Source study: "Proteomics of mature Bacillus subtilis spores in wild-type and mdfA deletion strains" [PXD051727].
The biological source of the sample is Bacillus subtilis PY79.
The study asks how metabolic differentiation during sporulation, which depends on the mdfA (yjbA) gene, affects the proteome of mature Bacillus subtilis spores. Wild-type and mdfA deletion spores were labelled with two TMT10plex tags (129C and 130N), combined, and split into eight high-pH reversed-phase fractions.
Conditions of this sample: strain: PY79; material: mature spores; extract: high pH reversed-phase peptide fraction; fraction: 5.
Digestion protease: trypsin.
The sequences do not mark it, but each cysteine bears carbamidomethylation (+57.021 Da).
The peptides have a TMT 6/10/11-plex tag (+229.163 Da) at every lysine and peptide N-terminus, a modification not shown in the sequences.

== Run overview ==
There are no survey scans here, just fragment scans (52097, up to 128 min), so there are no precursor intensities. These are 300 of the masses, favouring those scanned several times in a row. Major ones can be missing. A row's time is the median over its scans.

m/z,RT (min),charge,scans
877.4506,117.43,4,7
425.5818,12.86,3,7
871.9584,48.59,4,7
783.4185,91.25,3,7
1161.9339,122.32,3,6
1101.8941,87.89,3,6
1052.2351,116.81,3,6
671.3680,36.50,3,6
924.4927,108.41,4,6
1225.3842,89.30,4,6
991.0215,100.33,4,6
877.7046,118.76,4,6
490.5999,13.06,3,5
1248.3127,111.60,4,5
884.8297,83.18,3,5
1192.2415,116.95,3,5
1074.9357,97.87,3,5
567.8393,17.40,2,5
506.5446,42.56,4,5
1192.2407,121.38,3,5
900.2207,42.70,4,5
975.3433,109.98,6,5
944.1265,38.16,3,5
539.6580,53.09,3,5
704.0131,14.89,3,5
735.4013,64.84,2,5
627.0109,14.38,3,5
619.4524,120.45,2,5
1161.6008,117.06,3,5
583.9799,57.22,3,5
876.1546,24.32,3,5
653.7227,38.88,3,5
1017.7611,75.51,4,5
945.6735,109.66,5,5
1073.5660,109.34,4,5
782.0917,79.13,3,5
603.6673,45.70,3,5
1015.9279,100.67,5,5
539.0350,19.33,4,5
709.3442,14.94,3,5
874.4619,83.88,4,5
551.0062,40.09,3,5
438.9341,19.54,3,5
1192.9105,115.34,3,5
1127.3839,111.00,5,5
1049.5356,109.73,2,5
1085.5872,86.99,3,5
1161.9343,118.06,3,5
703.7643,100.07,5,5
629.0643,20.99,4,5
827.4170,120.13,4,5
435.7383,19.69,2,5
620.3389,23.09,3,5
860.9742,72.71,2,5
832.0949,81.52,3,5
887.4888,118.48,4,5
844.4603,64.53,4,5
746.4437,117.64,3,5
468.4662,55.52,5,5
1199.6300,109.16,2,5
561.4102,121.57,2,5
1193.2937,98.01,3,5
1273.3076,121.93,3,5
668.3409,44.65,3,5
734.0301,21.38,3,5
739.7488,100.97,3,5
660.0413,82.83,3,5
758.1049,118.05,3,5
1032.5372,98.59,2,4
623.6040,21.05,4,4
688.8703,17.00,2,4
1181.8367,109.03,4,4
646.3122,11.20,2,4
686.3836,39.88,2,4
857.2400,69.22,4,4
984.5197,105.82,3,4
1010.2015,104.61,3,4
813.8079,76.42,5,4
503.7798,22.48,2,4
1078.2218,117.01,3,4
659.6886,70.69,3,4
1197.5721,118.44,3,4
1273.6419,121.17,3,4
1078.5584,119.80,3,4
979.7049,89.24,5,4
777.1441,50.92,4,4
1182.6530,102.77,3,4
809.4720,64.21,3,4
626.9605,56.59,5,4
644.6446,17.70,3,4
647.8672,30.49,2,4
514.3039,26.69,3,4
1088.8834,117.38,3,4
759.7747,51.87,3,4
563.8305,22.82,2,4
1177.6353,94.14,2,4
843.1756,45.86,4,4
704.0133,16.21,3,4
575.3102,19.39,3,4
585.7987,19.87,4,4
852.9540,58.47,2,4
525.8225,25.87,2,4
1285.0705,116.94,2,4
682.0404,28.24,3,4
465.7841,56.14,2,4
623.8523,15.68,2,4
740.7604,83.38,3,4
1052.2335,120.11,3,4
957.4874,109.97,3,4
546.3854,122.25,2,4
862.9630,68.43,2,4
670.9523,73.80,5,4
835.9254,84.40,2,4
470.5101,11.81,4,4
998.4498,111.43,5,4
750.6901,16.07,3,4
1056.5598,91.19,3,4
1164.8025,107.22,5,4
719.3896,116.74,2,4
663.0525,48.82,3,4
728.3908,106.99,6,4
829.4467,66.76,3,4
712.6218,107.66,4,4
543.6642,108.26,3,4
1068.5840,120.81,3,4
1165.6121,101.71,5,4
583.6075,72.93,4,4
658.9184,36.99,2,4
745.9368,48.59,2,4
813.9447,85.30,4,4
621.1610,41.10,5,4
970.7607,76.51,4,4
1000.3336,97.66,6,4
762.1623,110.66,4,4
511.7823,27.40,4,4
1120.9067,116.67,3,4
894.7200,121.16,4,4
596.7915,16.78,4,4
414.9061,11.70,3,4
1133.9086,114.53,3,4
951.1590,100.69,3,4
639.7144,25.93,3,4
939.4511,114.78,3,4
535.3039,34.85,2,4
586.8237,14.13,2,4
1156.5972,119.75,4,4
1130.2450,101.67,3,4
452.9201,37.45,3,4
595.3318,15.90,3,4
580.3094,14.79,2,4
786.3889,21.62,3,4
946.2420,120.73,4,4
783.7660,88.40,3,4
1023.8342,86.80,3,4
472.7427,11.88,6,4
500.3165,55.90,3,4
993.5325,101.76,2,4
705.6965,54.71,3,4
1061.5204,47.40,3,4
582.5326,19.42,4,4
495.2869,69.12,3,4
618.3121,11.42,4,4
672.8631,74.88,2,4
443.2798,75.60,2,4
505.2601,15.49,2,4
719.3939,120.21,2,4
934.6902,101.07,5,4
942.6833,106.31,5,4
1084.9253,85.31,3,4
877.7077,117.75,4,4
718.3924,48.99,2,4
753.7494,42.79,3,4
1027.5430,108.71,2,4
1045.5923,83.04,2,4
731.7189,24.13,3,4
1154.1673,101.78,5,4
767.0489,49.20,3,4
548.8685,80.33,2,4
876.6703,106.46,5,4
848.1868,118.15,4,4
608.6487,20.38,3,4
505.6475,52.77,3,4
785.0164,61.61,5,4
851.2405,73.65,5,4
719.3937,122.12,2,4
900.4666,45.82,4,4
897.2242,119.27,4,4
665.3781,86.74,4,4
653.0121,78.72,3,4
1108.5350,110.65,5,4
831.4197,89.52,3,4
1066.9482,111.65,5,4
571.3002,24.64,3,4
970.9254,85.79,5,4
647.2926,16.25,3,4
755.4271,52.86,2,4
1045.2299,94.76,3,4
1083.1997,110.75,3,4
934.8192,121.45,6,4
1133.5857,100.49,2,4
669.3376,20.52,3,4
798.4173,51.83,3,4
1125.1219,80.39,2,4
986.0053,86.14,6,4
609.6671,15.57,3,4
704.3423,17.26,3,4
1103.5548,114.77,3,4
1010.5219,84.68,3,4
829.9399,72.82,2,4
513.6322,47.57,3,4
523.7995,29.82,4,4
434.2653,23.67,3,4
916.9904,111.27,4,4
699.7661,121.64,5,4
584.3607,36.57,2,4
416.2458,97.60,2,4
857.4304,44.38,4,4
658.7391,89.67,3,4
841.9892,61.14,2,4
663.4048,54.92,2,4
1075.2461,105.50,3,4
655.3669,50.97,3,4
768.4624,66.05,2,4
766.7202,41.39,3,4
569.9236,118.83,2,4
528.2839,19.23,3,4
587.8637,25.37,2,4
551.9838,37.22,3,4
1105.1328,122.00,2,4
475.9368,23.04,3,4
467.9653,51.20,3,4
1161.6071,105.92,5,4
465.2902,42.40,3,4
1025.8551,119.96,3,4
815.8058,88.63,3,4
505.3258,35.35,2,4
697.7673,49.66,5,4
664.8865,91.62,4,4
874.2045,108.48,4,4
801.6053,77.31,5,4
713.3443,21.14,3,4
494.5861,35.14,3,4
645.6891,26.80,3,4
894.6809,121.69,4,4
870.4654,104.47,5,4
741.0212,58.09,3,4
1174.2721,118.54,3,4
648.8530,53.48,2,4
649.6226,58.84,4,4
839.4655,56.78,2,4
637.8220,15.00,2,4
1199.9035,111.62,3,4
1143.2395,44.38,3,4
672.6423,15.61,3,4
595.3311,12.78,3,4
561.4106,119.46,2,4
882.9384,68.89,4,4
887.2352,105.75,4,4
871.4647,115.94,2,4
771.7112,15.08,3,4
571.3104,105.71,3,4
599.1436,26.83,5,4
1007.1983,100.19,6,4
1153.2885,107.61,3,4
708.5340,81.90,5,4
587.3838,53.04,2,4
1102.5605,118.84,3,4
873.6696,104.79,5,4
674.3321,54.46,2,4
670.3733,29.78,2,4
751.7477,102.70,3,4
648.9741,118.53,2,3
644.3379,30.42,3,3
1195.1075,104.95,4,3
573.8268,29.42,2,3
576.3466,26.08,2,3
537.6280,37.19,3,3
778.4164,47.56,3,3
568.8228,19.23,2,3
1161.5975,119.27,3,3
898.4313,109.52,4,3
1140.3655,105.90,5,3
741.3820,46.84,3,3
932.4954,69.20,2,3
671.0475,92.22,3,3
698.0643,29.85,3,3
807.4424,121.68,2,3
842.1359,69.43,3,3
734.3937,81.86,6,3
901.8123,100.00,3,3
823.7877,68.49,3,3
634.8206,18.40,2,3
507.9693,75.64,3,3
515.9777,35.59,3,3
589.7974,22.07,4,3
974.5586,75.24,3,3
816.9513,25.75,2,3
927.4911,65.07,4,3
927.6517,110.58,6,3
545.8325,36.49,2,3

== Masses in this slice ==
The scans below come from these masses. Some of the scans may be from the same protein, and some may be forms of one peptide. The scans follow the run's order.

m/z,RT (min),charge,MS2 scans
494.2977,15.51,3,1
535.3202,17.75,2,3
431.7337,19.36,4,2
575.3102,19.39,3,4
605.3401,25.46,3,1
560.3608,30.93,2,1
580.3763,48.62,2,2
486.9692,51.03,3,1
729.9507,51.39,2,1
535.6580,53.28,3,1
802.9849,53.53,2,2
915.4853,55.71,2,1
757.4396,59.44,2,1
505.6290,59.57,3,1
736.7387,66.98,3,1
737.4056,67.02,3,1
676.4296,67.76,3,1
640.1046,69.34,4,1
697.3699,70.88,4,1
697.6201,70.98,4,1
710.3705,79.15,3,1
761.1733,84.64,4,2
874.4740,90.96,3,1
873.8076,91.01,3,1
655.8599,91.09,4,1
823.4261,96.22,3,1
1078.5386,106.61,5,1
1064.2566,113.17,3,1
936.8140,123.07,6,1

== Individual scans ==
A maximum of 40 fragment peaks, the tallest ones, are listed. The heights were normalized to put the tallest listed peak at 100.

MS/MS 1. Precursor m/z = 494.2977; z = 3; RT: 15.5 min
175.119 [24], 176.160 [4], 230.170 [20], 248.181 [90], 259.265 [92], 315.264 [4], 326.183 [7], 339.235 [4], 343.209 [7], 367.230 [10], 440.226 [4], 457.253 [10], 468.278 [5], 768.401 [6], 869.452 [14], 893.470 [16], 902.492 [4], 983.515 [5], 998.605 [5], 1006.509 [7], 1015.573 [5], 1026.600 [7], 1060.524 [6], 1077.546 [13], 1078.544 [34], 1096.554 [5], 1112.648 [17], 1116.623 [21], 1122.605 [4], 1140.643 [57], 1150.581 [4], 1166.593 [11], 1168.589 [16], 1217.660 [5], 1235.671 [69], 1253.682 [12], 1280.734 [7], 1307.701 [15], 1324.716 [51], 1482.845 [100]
Possible peptides: unassigned

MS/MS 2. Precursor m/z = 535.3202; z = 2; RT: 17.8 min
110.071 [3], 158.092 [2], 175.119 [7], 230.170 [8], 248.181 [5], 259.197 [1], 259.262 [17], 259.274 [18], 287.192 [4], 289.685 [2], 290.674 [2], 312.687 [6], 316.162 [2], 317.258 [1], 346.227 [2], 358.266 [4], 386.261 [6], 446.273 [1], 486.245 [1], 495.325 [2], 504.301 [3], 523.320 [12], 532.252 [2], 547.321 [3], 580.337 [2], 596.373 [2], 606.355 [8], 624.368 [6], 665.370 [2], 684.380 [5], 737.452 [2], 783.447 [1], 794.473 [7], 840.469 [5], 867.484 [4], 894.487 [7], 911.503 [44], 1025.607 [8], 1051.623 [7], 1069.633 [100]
Possible peptides:
#1 GVHTLGTR (0.99)
Source protein: Cysteine desulfurase SufS (sufS, O32164)
Ions assigned: 110.071 imm H | 158.092 y1-NH3 | 175.119 y1 | 230.170 cleaved tag | 259.197 a1 | 287.192 b1 | 312.687 b4++ | 316.162 y3-NH3 | 358.266 a2 | 386.261 b2 | 446.273 y4 | 495.325 a3 | 523.320 b3 | 547.321 y5 | 596.373 a4 | 606.355 b4-H2O | 624.368 b4 | 684.380 y6 | 737.452 b5 | 783.447 y7 | 794.473 b6 | 1069.633 parent

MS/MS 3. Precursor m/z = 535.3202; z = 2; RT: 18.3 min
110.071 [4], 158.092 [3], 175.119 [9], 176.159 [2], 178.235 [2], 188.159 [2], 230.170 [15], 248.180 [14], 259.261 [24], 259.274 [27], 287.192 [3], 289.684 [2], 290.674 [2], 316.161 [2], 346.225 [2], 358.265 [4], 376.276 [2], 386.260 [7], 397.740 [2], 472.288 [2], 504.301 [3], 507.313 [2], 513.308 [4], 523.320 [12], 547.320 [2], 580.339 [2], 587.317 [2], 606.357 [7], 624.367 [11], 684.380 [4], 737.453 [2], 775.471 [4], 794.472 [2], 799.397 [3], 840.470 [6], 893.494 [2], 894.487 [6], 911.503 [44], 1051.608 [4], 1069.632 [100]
Same precursor as scan 2. Shared peaks include that scan's b2, b3, b4, b5, b6, y1, y5 and y6.
Possible peptides:
#1 GVHTLGTR (0.99)
Source protein: Cysteine desulfurase SufS (sufS, O32164)
Ions assigned: 110.071 imm H | 158.092 y1-NH3 | 175.119 y1 | 230.170 cleaved tag | 287.192 b1 | 316.161 y3-NH3 | 358.265 a2 | 386.260 b2 | 397.740 b6++ | 523.320 b3 | 547.320 y5 | 606.357 b4-H2O | 624.367 b4 | 684.380 y6 | 737.453 b5 | 794.472 b6 | 1069.632 parent

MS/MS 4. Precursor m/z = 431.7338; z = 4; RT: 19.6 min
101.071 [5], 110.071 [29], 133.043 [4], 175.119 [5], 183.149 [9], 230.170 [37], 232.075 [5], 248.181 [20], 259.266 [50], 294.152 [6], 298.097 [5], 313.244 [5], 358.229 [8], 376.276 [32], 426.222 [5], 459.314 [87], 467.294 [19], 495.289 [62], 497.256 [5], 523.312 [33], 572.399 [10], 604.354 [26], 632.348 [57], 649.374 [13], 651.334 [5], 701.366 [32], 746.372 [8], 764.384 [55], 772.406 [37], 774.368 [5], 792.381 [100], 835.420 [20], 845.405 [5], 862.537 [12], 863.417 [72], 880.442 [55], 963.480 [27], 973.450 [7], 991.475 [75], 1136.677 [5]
Possible peptides:
#1 AGHHCAQPLM(+15.99)K (0.99)
Source protein: Cysteine desulfurase SufS (sufS, O32164)
Ions assigned: 101.071 imm Q | 110.071 imm H | 133.043 imm C(cam) | 230.170 cleaved tag | 232.075 int CA | 298.097 int HC | 358.229 b2 | 376.276 y1 | 459.314 y2-CH4SO | 467.294 a3 | 495.289 b3 | 523.312 y2 | 572.399 y3-CH4SO | 604.354 a4 | 632.348 b4 | 764.384 a5 | 774.368 b5-H2O | 792.381 b5 | 835.420 a6 | 845.405 b6-H2O | 863.417 b6 | 963.480 a7 | 991.475 b7

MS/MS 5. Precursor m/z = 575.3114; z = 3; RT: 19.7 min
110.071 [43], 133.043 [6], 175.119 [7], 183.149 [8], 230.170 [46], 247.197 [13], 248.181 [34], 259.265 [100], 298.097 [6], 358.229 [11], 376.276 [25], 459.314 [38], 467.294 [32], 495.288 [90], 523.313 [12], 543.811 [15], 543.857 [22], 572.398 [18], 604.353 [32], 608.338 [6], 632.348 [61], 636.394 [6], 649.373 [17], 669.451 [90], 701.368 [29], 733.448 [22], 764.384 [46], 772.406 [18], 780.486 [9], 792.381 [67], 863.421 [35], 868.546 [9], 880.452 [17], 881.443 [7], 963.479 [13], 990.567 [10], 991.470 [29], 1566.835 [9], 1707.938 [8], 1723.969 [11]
Same neutral mass as scan 4, in a different charge state and at about the same time. Shared peaks include that scan's b2, b3, b4, b5, b6, b7, y1 and y2.
Possible peptides:
#1 AGHHCAQPLM(+15.99)K (0.99)
Source protein: Cysteine desulfurase SufS (sufS, O32164)
Ions assigned: 110.071 imm H | 133.043 imm C(cam) | 230.170 cleaved tag | 298.097 int HC | 358.229 b2 | 376.276 y1 | 459.314 y2-CH4SO | 467.294 a3 | 495.288 b3 | 523.313 y2 | 572.398 y3-CH4SO | 604.353 a4 | 632.348 b4 | 636.394 y3 | 669.451 y4-CH4SO | 733.448 y4 | 764.384 a5 | 792.381 b5 | 863.421 b6 | 868.546 y6-CH4SO | 963.479 a7 | 991.470 b7

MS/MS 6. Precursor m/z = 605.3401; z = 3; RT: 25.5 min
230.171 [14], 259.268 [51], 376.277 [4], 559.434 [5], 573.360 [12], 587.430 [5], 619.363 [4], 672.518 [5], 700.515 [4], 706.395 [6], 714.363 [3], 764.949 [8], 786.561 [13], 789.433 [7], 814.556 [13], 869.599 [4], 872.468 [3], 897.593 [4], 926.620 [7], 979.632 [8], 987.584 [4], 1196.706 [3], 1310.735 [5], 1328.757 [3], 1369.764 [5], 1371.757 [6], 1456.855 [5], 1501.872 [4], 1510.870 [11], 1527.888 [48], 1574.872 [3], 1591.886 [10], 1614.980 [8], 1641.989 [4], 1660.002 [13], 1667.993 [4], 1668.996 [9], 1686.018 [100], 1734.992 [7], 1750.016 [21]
Possible peptides:
#1 KLNM(+15.99)M(+15.99)SENK (0.90)
Source protein: Uncharacterized protein YsmA (ysmA, P11469)
Ions assigned: 230.171 cleaved tag | 376.277 y1 | 559.434 a1 | 587.430 b1 | 619.363 y3 | 672.518 a2 | 700.515 b2 | 706.395 y4 | 786.561 a3 | 789.433 y5-CH4SO | 814.556 b3 | 897.593 b4-CH4SO

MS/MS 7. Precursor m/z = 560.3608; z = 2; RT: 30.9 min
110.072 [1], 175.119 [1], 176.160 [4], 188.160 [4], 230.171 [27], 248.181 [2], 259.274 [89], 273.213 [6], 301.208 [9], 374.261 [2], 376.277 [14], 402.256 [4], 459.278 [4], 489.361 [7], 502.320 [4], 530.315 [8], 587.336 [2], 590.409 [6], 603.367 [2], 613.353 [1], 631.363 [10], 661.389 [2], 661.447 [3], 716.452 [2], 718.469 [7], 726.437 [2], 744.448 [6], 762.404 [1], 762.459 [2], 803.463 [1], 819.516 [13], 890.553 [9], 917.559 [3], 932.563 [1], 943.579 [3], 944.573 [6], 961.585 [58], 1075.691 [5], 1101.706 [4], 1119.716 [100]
Possible peptides:
#1 ATGATLK (0.99)
Source protein: Cysteine desulfurase SufS (sufS, O32164)
Ions assigned: 230.171 cleaved tag | 273.213 a1 | 301.208 b1 | 374.261 a2 | 376.277 y1 | 402.256 b2 | 459.278 b3 | 489.361 y2 | 502.320 a4 | 530.315 b4 | 590.409 y3 | 603.367 a5 | 613.353 b5-H2O | 631.363 b5 | 661.447 y4 | 716.452 a6 | 718.469 y5 | 726.437 b6-H2O | 744.448 b6 | 819.516 y6 | 1119.716 parent

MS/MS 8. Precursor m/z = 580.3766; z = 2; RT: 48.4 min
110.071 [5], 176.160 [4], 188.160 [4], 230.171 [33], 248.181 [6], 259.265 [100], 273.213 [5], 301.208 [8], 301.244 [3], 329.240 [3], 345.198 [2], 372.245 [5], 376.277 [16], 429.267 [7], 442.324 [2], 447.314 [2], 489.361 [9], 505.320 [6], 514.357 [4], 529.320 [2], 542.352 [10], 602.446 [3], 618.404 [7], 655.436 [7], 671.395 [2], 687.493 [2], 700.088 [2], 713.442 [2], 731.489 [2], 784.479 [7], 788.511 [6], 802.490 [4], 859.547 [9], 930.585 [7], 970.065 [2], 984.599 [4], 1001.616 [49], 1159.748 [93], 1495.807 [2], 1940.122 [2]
Possible peptides:
#1 AAGLLEK (0.99)
Source protein: Serine/threonine-protein kinase PrkC (prkC, O34507)
Ions assigned: 230.171 cleaved tag | 273.213 a1 | 301.208 b1 | 372.245 b2 | 376.277 y1 | 429.267 b3 | 505.320 y2 | 514.357 a4 | 542.352 b4 | 618.404 y3 | 655.436 b5 | 731.489 y4 | 784.479 b6 | 788.511 y5 | 859.547 y6 | 1159.748 parent

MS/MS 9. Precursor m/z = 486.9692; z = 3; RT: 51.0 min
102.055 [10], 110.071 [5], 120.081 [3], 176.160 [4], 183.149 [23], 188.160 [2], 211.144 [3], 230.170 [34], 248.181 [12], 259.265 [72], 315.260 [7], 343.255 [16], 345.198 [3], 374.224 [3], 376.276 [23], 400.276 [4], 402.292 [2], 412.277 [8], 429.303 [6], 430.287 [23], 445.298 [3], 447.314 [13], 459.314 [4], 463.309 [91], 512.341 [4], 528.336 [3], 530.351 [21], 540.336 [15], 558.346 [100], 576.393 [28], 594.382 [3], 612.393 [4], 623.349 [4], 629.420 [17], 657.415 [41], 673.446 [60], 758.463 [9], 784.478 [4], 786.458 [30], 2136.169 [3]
Possible peptides:
#1 LSQVEPISK (0.99)
Source protein: 33 kDa chaperonin (hslO, P37565)
Ions assigned: 102.055 imm E | 183.149 int PI-CO | 211.144 int PI | 230.170 cleaved tag | 315.260 a1 | 343.255 b1 | 376.276 y1 | 402.292 a2 | 412.277 b2-H2O | 430.287 b2 | 445.298 y2-H2O | 463.309 y2 | 530.351 a3 | 540.336 b3-H2O | 558.346 b3 | 576.393 y3 | 629.420 a4 | 657.415 b4 | 673.446 y4 | 758.463 a5 | 784.478 y5-H2O | 786.458 b5

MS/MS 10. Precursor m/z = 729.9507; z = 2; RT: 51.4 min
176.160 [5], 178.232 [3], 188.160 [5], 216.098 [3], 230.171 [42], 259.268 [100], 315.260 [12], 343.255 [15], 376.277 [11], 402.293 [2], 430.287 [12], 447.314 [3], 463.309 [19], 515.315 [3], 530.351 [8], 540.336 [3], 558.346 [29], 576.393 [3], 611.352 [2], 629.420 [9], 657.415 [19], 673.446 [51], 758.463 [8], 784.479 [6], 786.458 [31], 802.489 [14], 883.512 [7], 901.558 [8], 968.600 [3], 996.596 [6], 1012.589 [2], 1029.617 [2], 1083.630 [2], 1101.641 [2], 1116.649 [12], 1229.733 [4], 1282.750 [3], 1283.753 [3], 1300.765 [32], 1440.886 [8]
Same neutral mass as scan 9, at another charge and at about the same time. Shared peaks include that scan's b2, b3, b4, b5, y1, y2, y3 and y4.
Possible peptides:
#1 LSQVEPISK (0.99)
Source protein: 33 kDa chaperonin (hslO, P37565)
Ions assigned: 216.098 int SQ | 230.171 cleaved tag | 315.260 a1 | 343.255 b1 | 376.277 y1 | 402.293 a2 | 430.287 b2 | 463.309 y2 | 515.315 y7++ | 530.351 a3 | 540.336 b3-H2O | 558.346 b3 | 576.393 y3 | 629.420 a4 | 657.415 b4 | 673.446 y4 | 758.463 a5 | 784.479 y5-H2O | 786.458 b5 | 802.489 y5 | 883.512 b6 | 901.558 y6 | 968.600 a7 | 996.596 b7 | 1012.589 y7-NH3 | 1029.617 y7 | 1083.630 b8 | 1116.649 y8

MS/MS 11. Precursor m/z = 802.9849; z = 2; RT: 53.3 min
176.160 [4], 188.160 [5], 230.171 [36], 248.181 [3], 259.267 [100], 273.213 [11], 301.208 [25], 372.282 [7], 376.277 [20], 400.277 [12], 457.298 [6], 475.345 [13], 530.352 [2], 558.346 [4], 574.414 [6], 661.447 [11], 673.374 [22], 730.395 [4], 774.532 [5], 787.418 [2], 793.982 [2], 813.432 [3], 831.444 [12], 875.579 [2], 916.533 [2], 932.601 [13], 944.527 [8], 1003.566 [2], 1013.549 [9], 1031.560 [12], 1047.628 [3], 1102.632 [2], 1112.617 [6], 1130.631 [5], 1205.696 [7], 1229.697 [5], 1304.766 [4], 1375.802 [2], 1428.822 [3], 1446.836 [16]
Possible peptides:
#1 AVGTN(+0.98)GTLSVVK (0.99)
Source protein: 33 kDa chaperonin (hslO, P37565)
Ions assigned: 230.171 cleaved tag | 273.213 a1 | 301.208 b1 | 372.282 a2 | 376.277 y1 | 400.277 b2 | 457.298 b3 | 475.345 y2 | 530.352 a4 | 558.346 b4 | 574.414 y3 | 661.447 y4 | 673.374 b5 | 730.395 b6 | 774.532 y5 | 793.982 parent-H2O++ | 813.432 b7-H2O | 831.444 b7 | 875.579 y6 | 916.533 a8 | 932.601 y7 | 944.527 b8 | 1003.566 a9 | 1013.549 b9-H2O | 1031.560 b9 | 1047.628 y8 | 1102.632 a10 | 1112.617 b10-H2O | 1130.631 b10 | 1205.696 y10 | 1229.697 b11 | 1304.766 y11

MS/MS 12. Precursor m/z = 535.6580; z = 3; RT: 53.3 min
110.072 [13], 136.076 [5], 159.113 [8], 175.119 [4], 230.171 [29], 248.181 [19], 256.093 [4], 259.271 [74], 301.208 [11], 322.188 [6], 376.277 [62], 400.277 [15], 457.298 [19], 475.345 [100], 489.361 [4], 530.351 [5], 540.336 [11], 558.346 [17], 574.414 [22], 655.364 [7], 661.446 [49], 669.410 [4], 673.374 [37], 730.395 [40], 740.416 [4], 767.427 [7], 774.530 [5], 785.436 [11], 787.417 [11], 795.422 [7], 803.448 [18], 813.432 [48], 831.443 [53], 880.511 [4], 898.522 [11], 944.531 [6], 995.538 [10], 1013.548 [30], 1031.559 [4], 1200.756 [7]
The same neutral mass as scan 11, at another charge and at about the same time. Shared peaks include scan 11's b7, b8, b9, y1, y2, y3, y4 and y5.
Possible peptides:
#1 AVGTN(+0.98)GTLSVVK (0.99)
Source protein: 33 kDa chaperonin (hslO, P37565)
Ions assigned: 230.171 cleaved tag | 301.208 b1 | 376.277 y1 | 400.277 b2 | 457.298 b3 | 475.345 y2 | 530.351 a4 | 540.336 b4-H2O | 558.346 b4 | 574.414 y3 | 655.364 b5-H2O | 661.446 y4 | 673.374 b5 | 730.395 b6 | 774.530 y5 | 803.448 a7 | 813.432 b7-H2O | 831.443 b7 | 944.531 b8 | 1013.548 b9-H2O | 1031.559 b9

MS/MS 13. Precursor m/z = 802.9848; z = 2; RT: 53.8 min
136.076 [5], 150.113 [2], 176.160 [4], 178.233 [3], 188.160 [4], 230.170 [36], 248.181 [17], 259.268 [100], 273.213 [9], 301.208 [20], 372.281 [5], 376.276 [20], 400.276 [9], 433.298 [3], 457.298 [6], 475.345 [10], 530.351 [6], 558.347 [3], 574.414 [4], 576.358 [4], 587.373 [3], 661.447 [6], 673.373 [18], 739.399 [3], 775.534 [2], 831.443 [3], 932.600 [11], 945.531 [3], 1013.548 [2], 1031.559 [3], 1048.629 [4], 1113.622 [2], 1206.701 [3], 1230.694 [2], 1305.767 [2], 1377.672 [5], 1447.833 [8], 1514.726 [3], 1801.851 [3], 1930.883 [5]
The same precursor as scan 11. Recurring here: scan 11's b5, b7, b9, y1, y2, y3, y4 and y7.
Possible peptides:
#1 AVGTN(+0.98)GTLSVVK (0.99)
Source protein: 33 kDa chaperonin (hslO, P37565)
Ions assigned: 230.170 cleaved tag | 273.213 a1 | 301.208 b1 | 372.281 a2 | 376.276 y1 | 400.276 b2 | 457.298 b3 | 475.345 y2 | 530.351 a4 | 558.347 b4 | 574.414 y3 | 661.447 y4 | 673.373 b5 | 831.443 b7 | 932.600 y7 | 1013.548 b9-H2O | 1031.559 b9

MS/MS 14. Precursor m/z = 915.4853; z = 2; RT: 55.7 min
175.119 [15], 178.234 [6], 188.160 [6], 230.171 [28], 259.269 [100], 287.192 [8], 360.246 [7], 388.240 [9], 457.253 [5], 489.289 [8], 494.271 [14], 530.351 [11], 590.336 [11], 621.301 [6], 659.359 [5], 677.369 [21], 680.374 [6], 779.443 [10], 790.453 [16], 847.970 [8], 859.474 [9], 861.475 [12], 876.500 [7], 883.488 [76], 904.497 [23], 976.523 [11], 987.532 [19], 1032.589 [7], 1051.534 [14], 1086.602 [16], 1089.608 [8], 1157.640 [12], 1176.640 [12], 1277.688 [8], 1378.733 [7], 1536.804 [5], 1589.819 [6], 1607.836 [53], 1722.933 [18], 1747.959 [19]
Possible peptides:
#1 GTTTSLNM(+15.99)VALSYAR (0.99)
Source protein: Cysteine desulfurase SufS (sufS, O32164)
Ions assigned: 175.119 y1 | 230.171 cleaved tag | 287.192 b1 | 360.246 a2 | 388.240 b2 | 489.289 b3 | 590.336 b4 | 659.359 b5-H2O | 677.369 b5 | 680.374 y6 | 779.443 y7 | 790.453 b6 | 876.500 a7 | 883.488 parent-CH4SO++ | 904.497 b7 | 976.523 y9-CH4SO | 987.532 b8-CH4SO | 1051.534 b8 | 1086.602 b9-CH4SO | 1089.608 y10-CH4SO | 1157.640 b10-CH4SO | 1176.640 y11-CH4SO | 1277.688 y12-CH4SO | 1378.733 y13-CH4SO

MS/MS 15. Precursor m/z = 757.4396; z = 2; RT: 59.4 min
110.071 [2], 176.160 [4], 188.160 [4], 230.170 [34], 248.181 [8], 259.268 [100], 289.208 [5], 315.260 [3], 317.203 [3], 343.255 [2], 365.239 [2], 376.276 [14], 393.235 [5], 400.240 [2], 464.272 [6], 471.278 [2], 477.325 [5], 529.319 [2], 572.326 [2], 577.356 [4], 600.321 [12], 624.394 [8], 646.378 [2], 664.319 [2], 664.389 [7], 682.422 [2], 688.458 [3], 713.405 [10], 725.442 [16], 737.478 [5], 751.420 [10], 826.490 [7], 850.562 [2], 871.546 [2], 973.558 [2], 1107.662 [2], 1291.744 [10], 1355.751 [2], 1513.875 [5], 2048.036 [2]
Possible peptides:
#1 SM(+15.99)AEIIFTK (0.90)
Source protein: Cysteine desulfurase SufS (sufS, O32164)
Ions assigned: 230.170 cleaved tag | 289.208 a1 | 317.203 b1 | 376.276 y1 | 400.240 b2-CH4SO | 471.278 b3-CH4SO | 477.325 y2 | 600.321 b4-CH4SO | 624.394 y3 | 664.319 b4 | 713.405 b5-CH4SO | 725.442 parent-CH4SO++ | 737.478 y4 | 826.490 b6-CH4SO | 850.562 y5 | 973.558 b7-CH4SO | 1513.875 parent

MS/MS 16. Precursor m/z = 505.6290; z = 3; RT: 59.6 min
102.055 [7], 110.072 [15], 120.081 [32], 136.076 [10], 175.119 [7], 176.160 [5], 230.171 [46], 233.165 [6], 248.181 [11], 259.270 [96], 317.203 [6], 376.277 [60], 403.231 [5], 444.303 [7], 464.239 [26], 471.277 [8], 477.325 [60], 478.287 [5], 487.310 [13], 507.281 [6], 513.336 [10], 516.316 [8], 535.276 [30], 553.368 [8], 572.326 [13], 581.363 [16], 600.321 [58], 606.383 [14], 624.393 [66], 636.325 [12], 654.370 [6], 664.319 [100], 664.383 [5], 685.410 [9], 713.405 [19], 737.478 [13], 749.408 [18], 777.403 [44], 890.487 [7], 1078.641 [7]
Possible peptides:
#1 SM(+15.99)AEIIFTK with an M+1 precursor (0.99)
Source protein: Cysteine desulfurase SufS (sufS, O32164)
Ions assigned: 102.055 imm E | 120.081 imm F | 230.171 cleaved tag | 317.203 b1 | 376.277 y1 | 464.239 b2 | 471.277 b3-CH4SO | 477.325 y2 | 507.281 a3 | 535.276 b3 | 600.321 b4-CH4SO | 606.383 y3-H2O | 624.393 y3 | 636.325 a4 | 664.319 b4 | 713.405 b5-CH4SO | 737.478 y4 | 749.408 a5 | 777.403 b5 | 890.487 b6

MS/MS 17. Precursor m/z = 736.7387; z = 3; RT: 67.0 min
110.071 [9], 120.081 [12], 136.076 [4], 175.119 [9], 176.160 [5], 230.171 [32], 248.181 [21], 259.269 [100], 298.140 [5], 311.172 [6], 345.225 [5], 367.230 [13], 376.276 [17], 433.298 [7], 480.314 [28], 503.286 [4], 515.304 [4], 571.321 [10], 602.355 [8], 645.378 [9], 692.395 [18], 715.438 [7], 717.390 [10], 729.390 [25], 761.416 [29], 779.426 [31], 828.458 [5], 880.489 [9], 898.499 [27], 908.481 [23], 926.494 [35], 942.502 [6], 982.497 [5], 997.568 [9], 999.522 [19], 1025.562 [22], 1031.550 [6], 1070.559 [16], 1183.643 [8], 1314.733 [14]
Possible peptides:
#1 HLPDSFVIAGNVGTPEAVR (0.99)
Source protein: GMP reductase (guaC, O05269)
Ions assigned: 110.071 imm H | 120.081 imm F | 175.119 y1 | 230.171 cleaved tag | 298.140 int PEA | 345.225 y3 | 367.230 b1 | 480.314 b2 | 571.321 y5 | 692.395 b4 | 729.390 y7 | 761.416 b5-H2O | 779.426 b5 | 828.458 y8 | 898.499 a6 | 908.481 b6-H2O | 926.494 b6 | 942.502 y9 | 982.497 y10-NH3 | 997.568 a7 | 999.522 y10 | 1025.562 b7 | 1070.559 y11 | 1183.643 y12

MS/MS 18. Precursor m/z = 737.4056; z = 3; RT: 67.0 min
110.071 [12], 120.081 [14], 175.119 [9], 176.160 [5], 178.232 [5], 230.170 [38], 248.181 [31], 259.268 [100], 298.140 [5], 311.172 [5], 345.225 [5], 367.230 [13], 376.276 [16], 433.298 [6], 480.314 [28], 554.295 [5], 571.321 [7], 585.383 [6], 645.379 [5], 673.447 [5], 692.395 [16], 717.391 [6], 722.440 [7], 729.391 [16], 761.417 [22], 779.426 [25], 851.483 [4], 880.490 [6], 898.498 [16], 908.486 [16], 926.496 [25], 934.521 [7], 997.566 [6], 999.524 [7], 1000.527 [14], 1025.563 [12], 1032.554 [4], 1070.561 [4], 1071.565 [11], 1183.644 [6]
Possible peptides:
#1 HLPDSFVIAGNVGTPEAVR with an M+2 precursor (0.99)
Source protein: GMP reductase (guaC, O05269)
Ions assigned: 110.071 imm H | 120.081 imm F | 175.119 y1 | 230.170 cleaved tag | 298.140 int PEA | 345.225 y3 | 367.230 b1 | 480.314 b2 | 554.295 y5-NH3 | 571.321 y5 | 692.395 b4 | 729.391 y7 | 761.417 b5-H2O | 779.426 b5 | 898.498 a6 | 908.486 b6-H2O | 926.496 b6 | 997.566 a7 | 999.524 y10 | 1000.527 y10 isotope | 1025.563 b7 | 1070.561 y11 | 1071.565 y11 isotope | 1183.644 y12

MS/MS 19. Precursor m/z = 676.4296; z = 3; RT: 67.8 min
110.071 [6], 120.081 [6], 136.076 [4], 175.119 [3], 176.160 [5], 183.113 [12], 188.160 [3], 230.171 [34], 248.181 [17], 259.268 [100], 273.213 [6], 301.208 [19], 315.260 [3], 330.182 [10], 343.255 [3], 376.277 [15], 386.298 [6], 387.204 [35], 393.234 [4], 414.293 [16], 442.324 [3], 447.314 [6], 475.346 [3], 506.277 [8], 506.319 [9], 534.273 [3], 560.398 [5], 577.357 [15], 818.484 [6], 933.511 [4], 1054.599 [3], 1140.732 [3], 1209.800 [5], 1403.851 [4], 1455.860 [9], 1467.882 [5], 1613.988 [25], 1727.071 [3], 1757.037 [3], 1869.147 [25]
Possible peptides:
#1 AIPIIKDEELAK (0.99)
Source protein: Serine/threonine-protein kinase PrkC (prkC, O34507)
Ions assigned: 230.171 cleaved tag | 273.213 a1 | 301.208 b1 | 376.277 y1 | 386.298 a2 | 414.293 b2 | 447.314 y2 | 506.319 y9+++ | 560.398 y3 | 818.484 y5 | 933.511 y6 | 1209.800 b7 | 1403.851 y8 | 1467.882 b9 | 1613.988 y10 | 1727.071 y11

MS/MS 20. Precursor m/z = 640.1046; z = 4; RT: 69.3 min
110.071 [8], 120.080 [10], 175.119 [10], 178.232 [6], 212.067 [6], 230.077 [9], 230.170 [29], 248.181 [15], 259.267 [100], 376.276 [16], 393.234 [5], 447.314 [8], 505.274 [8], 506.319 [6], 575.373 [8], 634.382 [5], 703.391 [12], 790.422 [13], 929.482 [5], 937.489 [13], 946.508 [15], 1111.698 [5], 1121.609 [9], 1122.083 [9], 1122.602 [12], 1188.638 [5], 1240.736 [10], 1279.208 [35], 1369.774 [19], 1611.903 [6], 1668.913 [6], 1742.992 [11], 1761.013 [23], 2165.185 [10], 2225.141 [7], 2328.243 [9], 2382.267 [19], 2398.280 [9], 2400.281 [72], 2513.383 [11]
Possible peptides:
#1 YLFTKEELEGLRDQTTR (0.99)
Source protein: 33 kDa chaperonin (hslO, P37565)
Ions assigned: 120.080 imm F | 175.119 y1 | 230.170 cleaved tag | 393.234 b1 | 505.274 y4 | 506.319 b2 | 929.482 y8-NH3 | 946.508 y8 | 1111.698 b5 | 1188.638 y10 | 1240.736 b6 | 1279.208 parent++ | 1369.774 b7 | 1611.903 b9 | 1668.913 b10 | 2165.185 y16

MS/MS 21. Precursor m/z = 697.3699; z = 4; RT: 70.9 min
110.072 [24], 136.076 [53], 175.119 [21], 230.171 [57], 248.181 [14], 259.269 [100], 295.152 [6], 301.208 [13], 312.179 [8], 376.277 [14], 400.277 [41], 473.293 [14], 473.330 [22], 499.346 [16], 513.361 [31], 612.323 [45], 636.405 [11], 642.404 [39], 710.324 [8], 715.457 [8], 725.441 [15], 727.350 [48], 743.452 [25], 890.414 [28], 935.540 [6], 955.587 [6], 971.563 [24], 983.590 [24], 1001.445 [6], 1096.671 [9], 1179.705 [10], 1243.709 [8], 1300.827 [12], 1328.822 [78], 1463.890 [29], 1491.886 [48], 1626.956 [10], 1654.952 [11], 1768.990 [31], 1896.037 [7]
Possible peptides:
#1 AVIETLDKYYNQYN(+0.98)SNVHR (0.95)
Source protein: Cysteine desulfurase SufS (sufS, O32164)
Ions assigned: 110.072 imm H | 136.076 imm Y | 175.119 y1 | 230.171 cleaved tag | 295.152 y2-NH3 | 301.208 b1 | 312.179 y2 | 400.277 b2 | 473.293 int DK | 513.361 b3 | 612.323 y5 | 642.404 b4 | 710.324 y6-NH3 | 715.457 a5 | 725.441 b5-H2O | 727.350 y6 | 743.452 b5 | 890.414 y7 | 971.563 b7 | 1001.445 y8-NH3 | 1300.827 a8 | 1328.822 b8 | 1463.890 a9 | 1491.886 b9 | 1626.956 a10 | 1654.952 b10 | 1768.990 b11

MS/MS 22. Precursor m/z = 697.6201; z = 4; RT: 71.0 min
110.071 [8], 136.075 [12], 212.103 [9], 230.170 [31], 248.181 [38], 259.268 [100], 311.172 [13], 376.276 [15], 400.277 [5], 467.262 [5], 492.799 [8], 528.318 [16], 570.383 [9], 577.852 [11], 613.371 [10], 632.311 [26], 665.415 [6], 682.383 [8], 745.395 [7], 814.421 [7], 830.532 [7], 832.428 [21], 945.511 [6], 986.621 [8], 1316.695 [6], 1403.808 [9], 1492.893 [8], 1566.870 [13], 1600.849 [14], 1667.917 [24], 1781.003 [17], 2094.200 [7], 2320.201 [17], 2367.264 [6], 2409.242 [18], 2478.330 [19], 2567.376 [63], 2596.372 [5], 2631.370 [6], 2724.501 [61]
Possible peptides: unassigned

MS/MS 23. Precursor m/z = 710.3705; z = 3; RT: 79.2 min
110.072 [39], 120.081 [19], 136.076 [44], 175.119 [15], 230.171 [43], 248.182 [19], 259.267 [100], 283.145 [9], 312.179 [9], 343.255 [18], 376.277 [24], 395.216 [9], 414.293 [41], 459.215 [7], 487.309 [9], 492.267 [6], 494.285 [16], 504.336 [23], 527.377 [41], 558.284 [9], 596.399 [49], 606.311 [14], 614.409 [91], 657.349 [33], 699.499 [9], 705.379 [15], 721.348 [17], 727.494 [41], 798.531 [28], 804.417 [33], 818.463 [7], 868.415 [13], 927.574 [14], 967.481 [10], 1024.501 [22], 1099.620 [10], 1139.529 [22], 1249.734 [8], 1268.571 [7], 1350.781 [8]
Possible peptides:
#1 LAISLAENGYFYVM(+15.99)HR (0.99)
Source protein: GMP reductase (guaC, O05269)
Ions assigned: 110.072 imm H | 120.081 imm F | 136.076 imm Y | 175.119 y1 | 230.171 cleaved tag | 312.179 y2 | 343.255 b1 | 395.216 y3-CH4SO | 414.293 b2 | 459.215 y3 | 494.285 y4-CH4SO | 527.377 b3 | 558.284 y4 | 596.399 b4-H2O | 614.409 b4 | 657.349 y5-CH4SO | 699.499 a5 | 721.348 y5 | 727.494 b5 | 798.531 b6 | 804.417 y6-CH4SO | 868.415 y6 | 927.574 b7 | 967.481 y7-CH4SO | 1024.501 y8-CH4SO

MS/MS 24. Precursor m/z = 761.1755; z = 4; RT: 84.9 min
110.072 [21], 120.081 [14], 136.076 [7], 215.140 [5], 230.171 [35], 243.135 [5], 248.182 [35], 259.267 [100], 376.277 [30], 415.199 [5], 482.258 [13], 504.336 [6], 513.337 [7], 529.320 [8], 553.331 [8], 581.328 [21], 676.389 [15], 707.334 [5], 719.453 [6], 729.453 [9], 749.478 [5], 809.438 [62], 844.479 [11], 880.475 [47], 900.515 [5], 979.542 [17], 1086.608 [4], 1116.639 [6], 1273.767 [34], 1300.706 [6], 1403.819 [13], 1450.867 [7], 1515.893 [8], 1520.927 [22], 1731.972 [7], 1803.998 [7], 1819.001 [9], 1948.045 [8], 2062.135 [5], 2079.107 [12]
Possible peptides:
#1 GEIFPALEVDPGHPGVLALTASHQK (0.90)
Source protein: N-formyl-4-amino-5-aminomethyl-2-methylpyrimidine deformylase (ylmB, O31724)
Ions assigned: 110.072 imm H | 120.081 imm F | 230.171 cleaved tag | 376.277 y1 | 504.336 y2 | 529.320 b3 | 676.389 b4 | 844.479 b6 | 900.515 y6 | 979.542 b17++ | 1086.608 b8 | 1300.706 b10 | 1450.867 y12

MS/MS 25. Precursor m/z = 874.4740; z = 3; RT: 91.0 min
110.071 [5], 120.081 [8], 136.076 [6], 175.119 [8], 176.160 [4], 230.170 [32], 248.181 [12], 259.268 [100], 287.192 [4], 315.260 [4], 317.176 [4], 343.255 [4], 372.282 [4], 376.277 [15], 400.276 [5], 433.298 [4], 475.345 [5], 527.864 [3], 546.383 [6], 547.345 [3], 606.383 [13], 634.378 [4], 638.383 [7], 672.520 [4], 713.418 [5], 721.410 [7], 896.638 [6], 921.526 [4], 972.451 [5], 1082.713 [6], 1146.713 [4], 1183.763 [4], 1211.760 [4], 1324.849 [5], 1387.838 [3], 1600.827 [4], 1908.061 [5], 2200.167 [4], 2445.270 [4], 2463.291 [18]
Possible peptides:
#1 GLFSSISVGVKDEEYEFVR with an M+2 precursor (0.90)
Source protein: GMP reductase (guaC, O05269)
Ions assigned: 120.081 imm F | 136.076 imm Y | 175.119 y1 | 230.170 cleaved tag | 287.192 b1 | 372.282 a2 | 400.276 b2 | 547.345 b3 | 606.383 a4 | 634.378 b4 | 721.410 b5 | 921.526 b7

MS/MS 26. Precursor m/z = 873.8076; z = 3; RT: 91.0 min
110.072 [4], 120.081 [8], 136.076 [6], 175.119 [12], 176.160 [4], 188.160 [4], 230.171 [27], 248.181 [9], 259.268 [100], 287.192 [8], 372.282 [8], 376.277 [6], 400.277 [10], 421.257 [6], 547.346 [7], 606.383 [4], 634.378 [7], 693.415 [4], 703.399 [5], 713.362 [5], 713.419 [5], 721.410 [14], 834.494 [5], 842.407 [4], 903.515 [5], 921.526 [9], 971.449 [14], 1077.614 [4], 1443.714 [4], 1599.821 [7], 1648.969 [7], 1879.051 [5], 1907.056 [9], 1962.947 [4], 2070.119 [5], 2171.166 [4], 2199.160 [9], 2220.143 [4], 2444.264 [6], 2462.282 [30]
Possible peptides:
#1 GLFSSISVGVKDEEYEFVR (0.99)
Source protein: GMP reductase (guaC, O05269)
Ions assigned: 120.081 imm F | 136.076 imm Y | 175.119 y1 | 230.171 cleaved tag | 287.192 b1 | 372.282 a2 | 400.277 b2 | 421.257 y3 | 547.346 b3 | 606.383 a4 | 634.378 b4 | 693.415 a5 | 703.399 b5-H2O | 713.362 y5 | 721.410 b5 | 834.494 b6 | 842.407 y6 | 903.515 b7-H2O | 921.526 b7 | 971.449 y7 | 1077.614 b9 | 1599.821 y11 | 1648.969 b12 | 1879.051 a14 | 1907.056 b14 | 2070.119 b15 | 2171.166 a16 | 2199.160 b16 | 2220.143 y17

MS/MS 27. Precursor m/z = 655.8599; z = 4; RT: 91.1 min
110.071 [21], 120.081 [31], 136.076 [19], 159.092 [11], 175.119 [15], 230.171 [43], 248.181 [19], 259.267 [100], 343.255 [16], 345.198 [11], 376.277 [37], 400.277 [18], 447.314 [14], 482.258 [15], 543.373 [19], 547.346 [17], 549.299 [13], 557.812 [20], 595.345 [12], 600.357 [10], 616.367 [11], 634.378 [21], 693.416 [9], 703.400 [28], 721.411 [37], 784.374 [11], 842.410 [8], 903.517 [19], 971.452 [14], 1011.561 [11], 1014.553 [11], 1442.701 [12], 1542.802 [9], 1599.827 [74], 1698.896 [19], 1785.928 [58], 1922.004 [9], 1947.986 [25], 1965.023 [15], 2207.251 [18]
Possible peptides:
#1 GLFSSISVGVKDEEYEFVR with an M+1 precursor (0.95)
Source protein: GMP reductase (guaC, O05269)
Ions assigned: 120.081 imm F | 136.076 imm Y | 175.119 y1 | 230.171 cleaved tag | 400.277 b2 | 547.346 b3 | 616.367 b4-H2O | 634.378 b4 | 693.416 a5 | 703.400 b5-H2O | 721.411 b5 | 842.410 y6 | 903.517 b7-H2O | 971.452 y7 | 1542.802 y10 | 1599.827 y11 | 1698.896 y12 | 1785.928 y13

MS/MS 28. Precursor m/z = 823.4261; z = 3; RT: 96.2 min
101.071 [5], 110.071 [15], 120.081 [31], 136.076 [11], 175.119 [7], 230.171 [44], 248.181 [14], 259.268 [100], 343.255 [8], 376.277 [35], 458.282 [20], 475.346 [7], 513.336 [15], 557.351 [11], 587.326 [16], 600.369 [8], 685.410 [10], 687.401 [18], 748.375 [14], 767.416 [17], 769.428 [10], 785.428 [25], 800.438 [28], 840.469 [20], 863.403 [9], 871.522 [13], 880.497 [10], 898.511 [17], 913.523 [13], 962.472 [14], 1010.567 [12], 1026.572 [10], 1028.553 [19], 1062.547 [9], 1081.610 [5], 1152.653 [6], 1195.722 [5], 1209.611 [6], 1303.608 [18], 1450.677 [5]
Possible peptides:
#1 IDVQDLDCDFFALSSHK (0.99)
Source protein: Cysteine desulfurase SufS (sufS, O32164)
Ions assigned: 101.071 imm Q | 110.071 imm H | 120.081 imm F | 230.171 cleaved tag | 343.255 b1 | 376.277 y1 | 458.282 b2 | 513.336 y2 | 557.351 b3 | 600.369 y3 | 685.410 b4 | 687.401 y4 | 800.438 b5 | 871.522 y6 | 913.523 b6 | 1028.553 b7 | 1303.608 b9 | 1450.677 b10

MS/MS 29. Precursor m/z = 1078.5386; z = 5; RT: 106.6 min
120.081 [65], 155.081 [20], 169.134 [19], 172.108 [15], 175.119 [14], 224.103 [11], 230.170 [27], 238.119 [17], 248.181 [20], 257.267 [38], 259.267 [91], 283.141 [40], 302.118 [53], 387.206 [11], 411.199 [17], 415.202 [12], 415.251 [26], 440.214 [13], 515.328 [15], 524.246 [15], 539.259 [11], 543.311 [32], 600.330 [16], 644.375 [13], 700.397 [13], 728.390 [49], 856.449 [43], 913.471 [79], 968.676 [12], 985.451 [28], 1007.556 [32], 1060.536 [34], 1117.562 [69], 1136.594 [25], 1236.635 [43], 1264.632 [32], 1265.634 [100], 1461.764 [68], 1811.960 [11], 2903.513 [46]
Possible peptides: not identified

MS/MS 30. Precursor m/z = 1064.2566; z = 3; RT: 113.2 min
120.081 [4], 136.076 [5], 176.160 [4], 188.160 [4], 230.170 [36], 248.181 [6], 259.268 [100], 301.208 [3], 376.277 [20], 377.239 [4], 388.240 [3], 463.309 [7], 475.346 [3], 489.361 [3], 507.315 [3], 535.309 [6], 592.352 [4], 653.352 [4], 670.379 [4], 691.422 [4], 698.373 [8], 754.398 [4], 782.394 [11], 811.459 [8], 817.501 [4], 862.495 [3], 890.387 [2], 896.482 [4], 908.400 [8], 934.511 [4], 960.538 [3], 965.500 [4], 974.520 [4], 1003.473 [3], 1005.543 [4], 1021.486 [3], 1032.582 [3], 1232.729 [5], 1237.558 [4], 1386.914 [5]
Possible peptides:
#1 ASFYLYNTEEEIDKLVEALQK (0.90)
Source protein: Cysteine desulfurase SufS (sufS, O32164)
Ions assigned: 120.081 imm F | 136.076 imm Y | 230.170 cleaved tag | 301.208 b1 | 376.277 y1 | 388.240 b2 | 507.315 a3 | 535.309 b3 | 670.379 a4 | 698.373 b4 | 811.459 b5 | 817.501 y5 | 974.520 b6 | 1386.914 y8

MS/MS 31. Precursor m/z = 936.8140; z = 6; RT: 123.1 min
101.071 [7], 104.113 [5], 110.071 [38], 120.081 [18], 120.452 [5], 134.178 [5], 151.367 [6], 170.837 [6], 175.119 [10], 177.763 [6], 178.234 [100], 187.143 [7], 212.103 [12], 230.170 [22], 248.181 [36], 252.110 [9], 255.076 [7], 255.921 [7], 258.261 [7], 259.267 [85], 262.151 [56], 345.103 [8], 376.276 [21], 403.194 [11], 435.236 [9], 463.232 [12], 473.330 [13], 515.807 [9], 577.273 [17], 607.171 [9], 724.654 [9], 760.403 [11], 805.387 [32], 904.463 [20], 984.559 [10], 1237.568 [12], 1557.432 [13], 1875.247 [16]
Possible peptides: no reliable match

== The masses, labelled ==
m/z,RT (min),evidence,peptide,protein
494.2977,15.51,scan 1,unknown,-
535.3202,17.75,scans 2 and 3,GVHTLGTR,sufS
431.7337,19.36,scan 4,AGHHCAQPLM(+15.99)K,sufS
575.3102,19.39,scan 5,AGHHCAQPLM(+15.99)K,sufS
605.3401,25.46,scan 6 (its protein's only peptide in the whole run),KLNM(+15.99)M(+15.99)SENK,ysmA (rests on one peptide)
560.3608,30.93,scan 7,ATGATLK,sufS
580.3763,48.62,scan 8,AAGLLEK,prkC
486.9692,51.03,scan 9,LSQVEPISK,hslO
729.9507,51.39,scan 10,LSQVEPISK,hslO
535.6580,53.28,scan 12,AVGTN(+0.98)GTLSVVK,hslO
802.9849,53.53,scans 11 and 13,AVGTN(+0.98)GTLSVVK,hslO
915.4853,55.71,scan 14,GTTTSLNM(+15.99)VALSYAR,sufS
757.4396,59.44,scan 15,SM(+15.99)AEIIFTK,sufS
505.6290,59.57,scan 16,SM(+15.99)AEIIFTK with an M+1 precursor,sufS
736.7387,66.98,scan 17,HLPDSFVIAGNVGTPEAVR,guaC
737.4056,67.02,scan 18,HLPDSFVIAGNVGTPEAVR with an M+2 precursor,guaC
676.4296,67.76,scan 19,AIPIIKDEELAK,prkC
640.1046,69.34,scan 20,YLFTKEELEGLRDQTTR,hslO
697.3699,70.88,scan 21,AVIETLDKYYNQYN(+0.98)SNVHR,sufS
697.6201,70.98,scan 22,unknown,-
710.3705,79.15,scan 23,LAISLAENGYFYVM(+15.99)HR,guaC
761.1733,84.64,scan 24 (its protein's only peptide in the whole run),GEIFPALEVDPGHPGVLALTASHQK,ylmB (rests on one peptide)
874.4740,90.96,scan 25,GLFSSISVGVKDEEYEFVR with an M+2 precursor,guaC
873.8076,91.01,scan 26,GLFSSISVGVKDEEYEFVR,guaC
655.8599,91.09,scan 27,GLFSSISVGVKDEEYEFVR with an M+1 precursor,guaC
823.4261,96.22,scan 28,IDVQDLDCDFFALSSHK,sufS
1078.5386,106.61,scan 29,unknown,-
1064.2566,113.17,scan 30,ASFYLYNTEEEIDKLVEALQK,sufS
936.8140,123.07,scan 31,unknown,-

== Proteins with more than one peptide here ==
- Scans 2, 3, 4, 5, 7, 14, 15, 16, 21, 28 and 30: 8 peptides of Cysteine desulfurase SufS (sufS, O32164). These scans cover residues 36-62, 82-105, 134-140, 208-224, 357-367 and 377-397 of its 406 residues.
- Scans 8 and 19: 2 peptides of Serine/threonine-protein kinase PrkC (prkC, O34507). These scans cover residues 292-303 and 373-379 of its 648 residues.
- Scans 9, 10, 11, 12, 13 and 20: 3 peptides of 33 kDa chaperonin (hslO, P37565). These scans cover residues 109-120, 195-203 and 275-291 of its 291 residues.
- Scans 17, 18, 23, 25, 26 and 27: 3 peptides of GMP reductase (guaC, O05269). These scans cover residues 53-68, 85-103 and 137-155 of its 326 residues.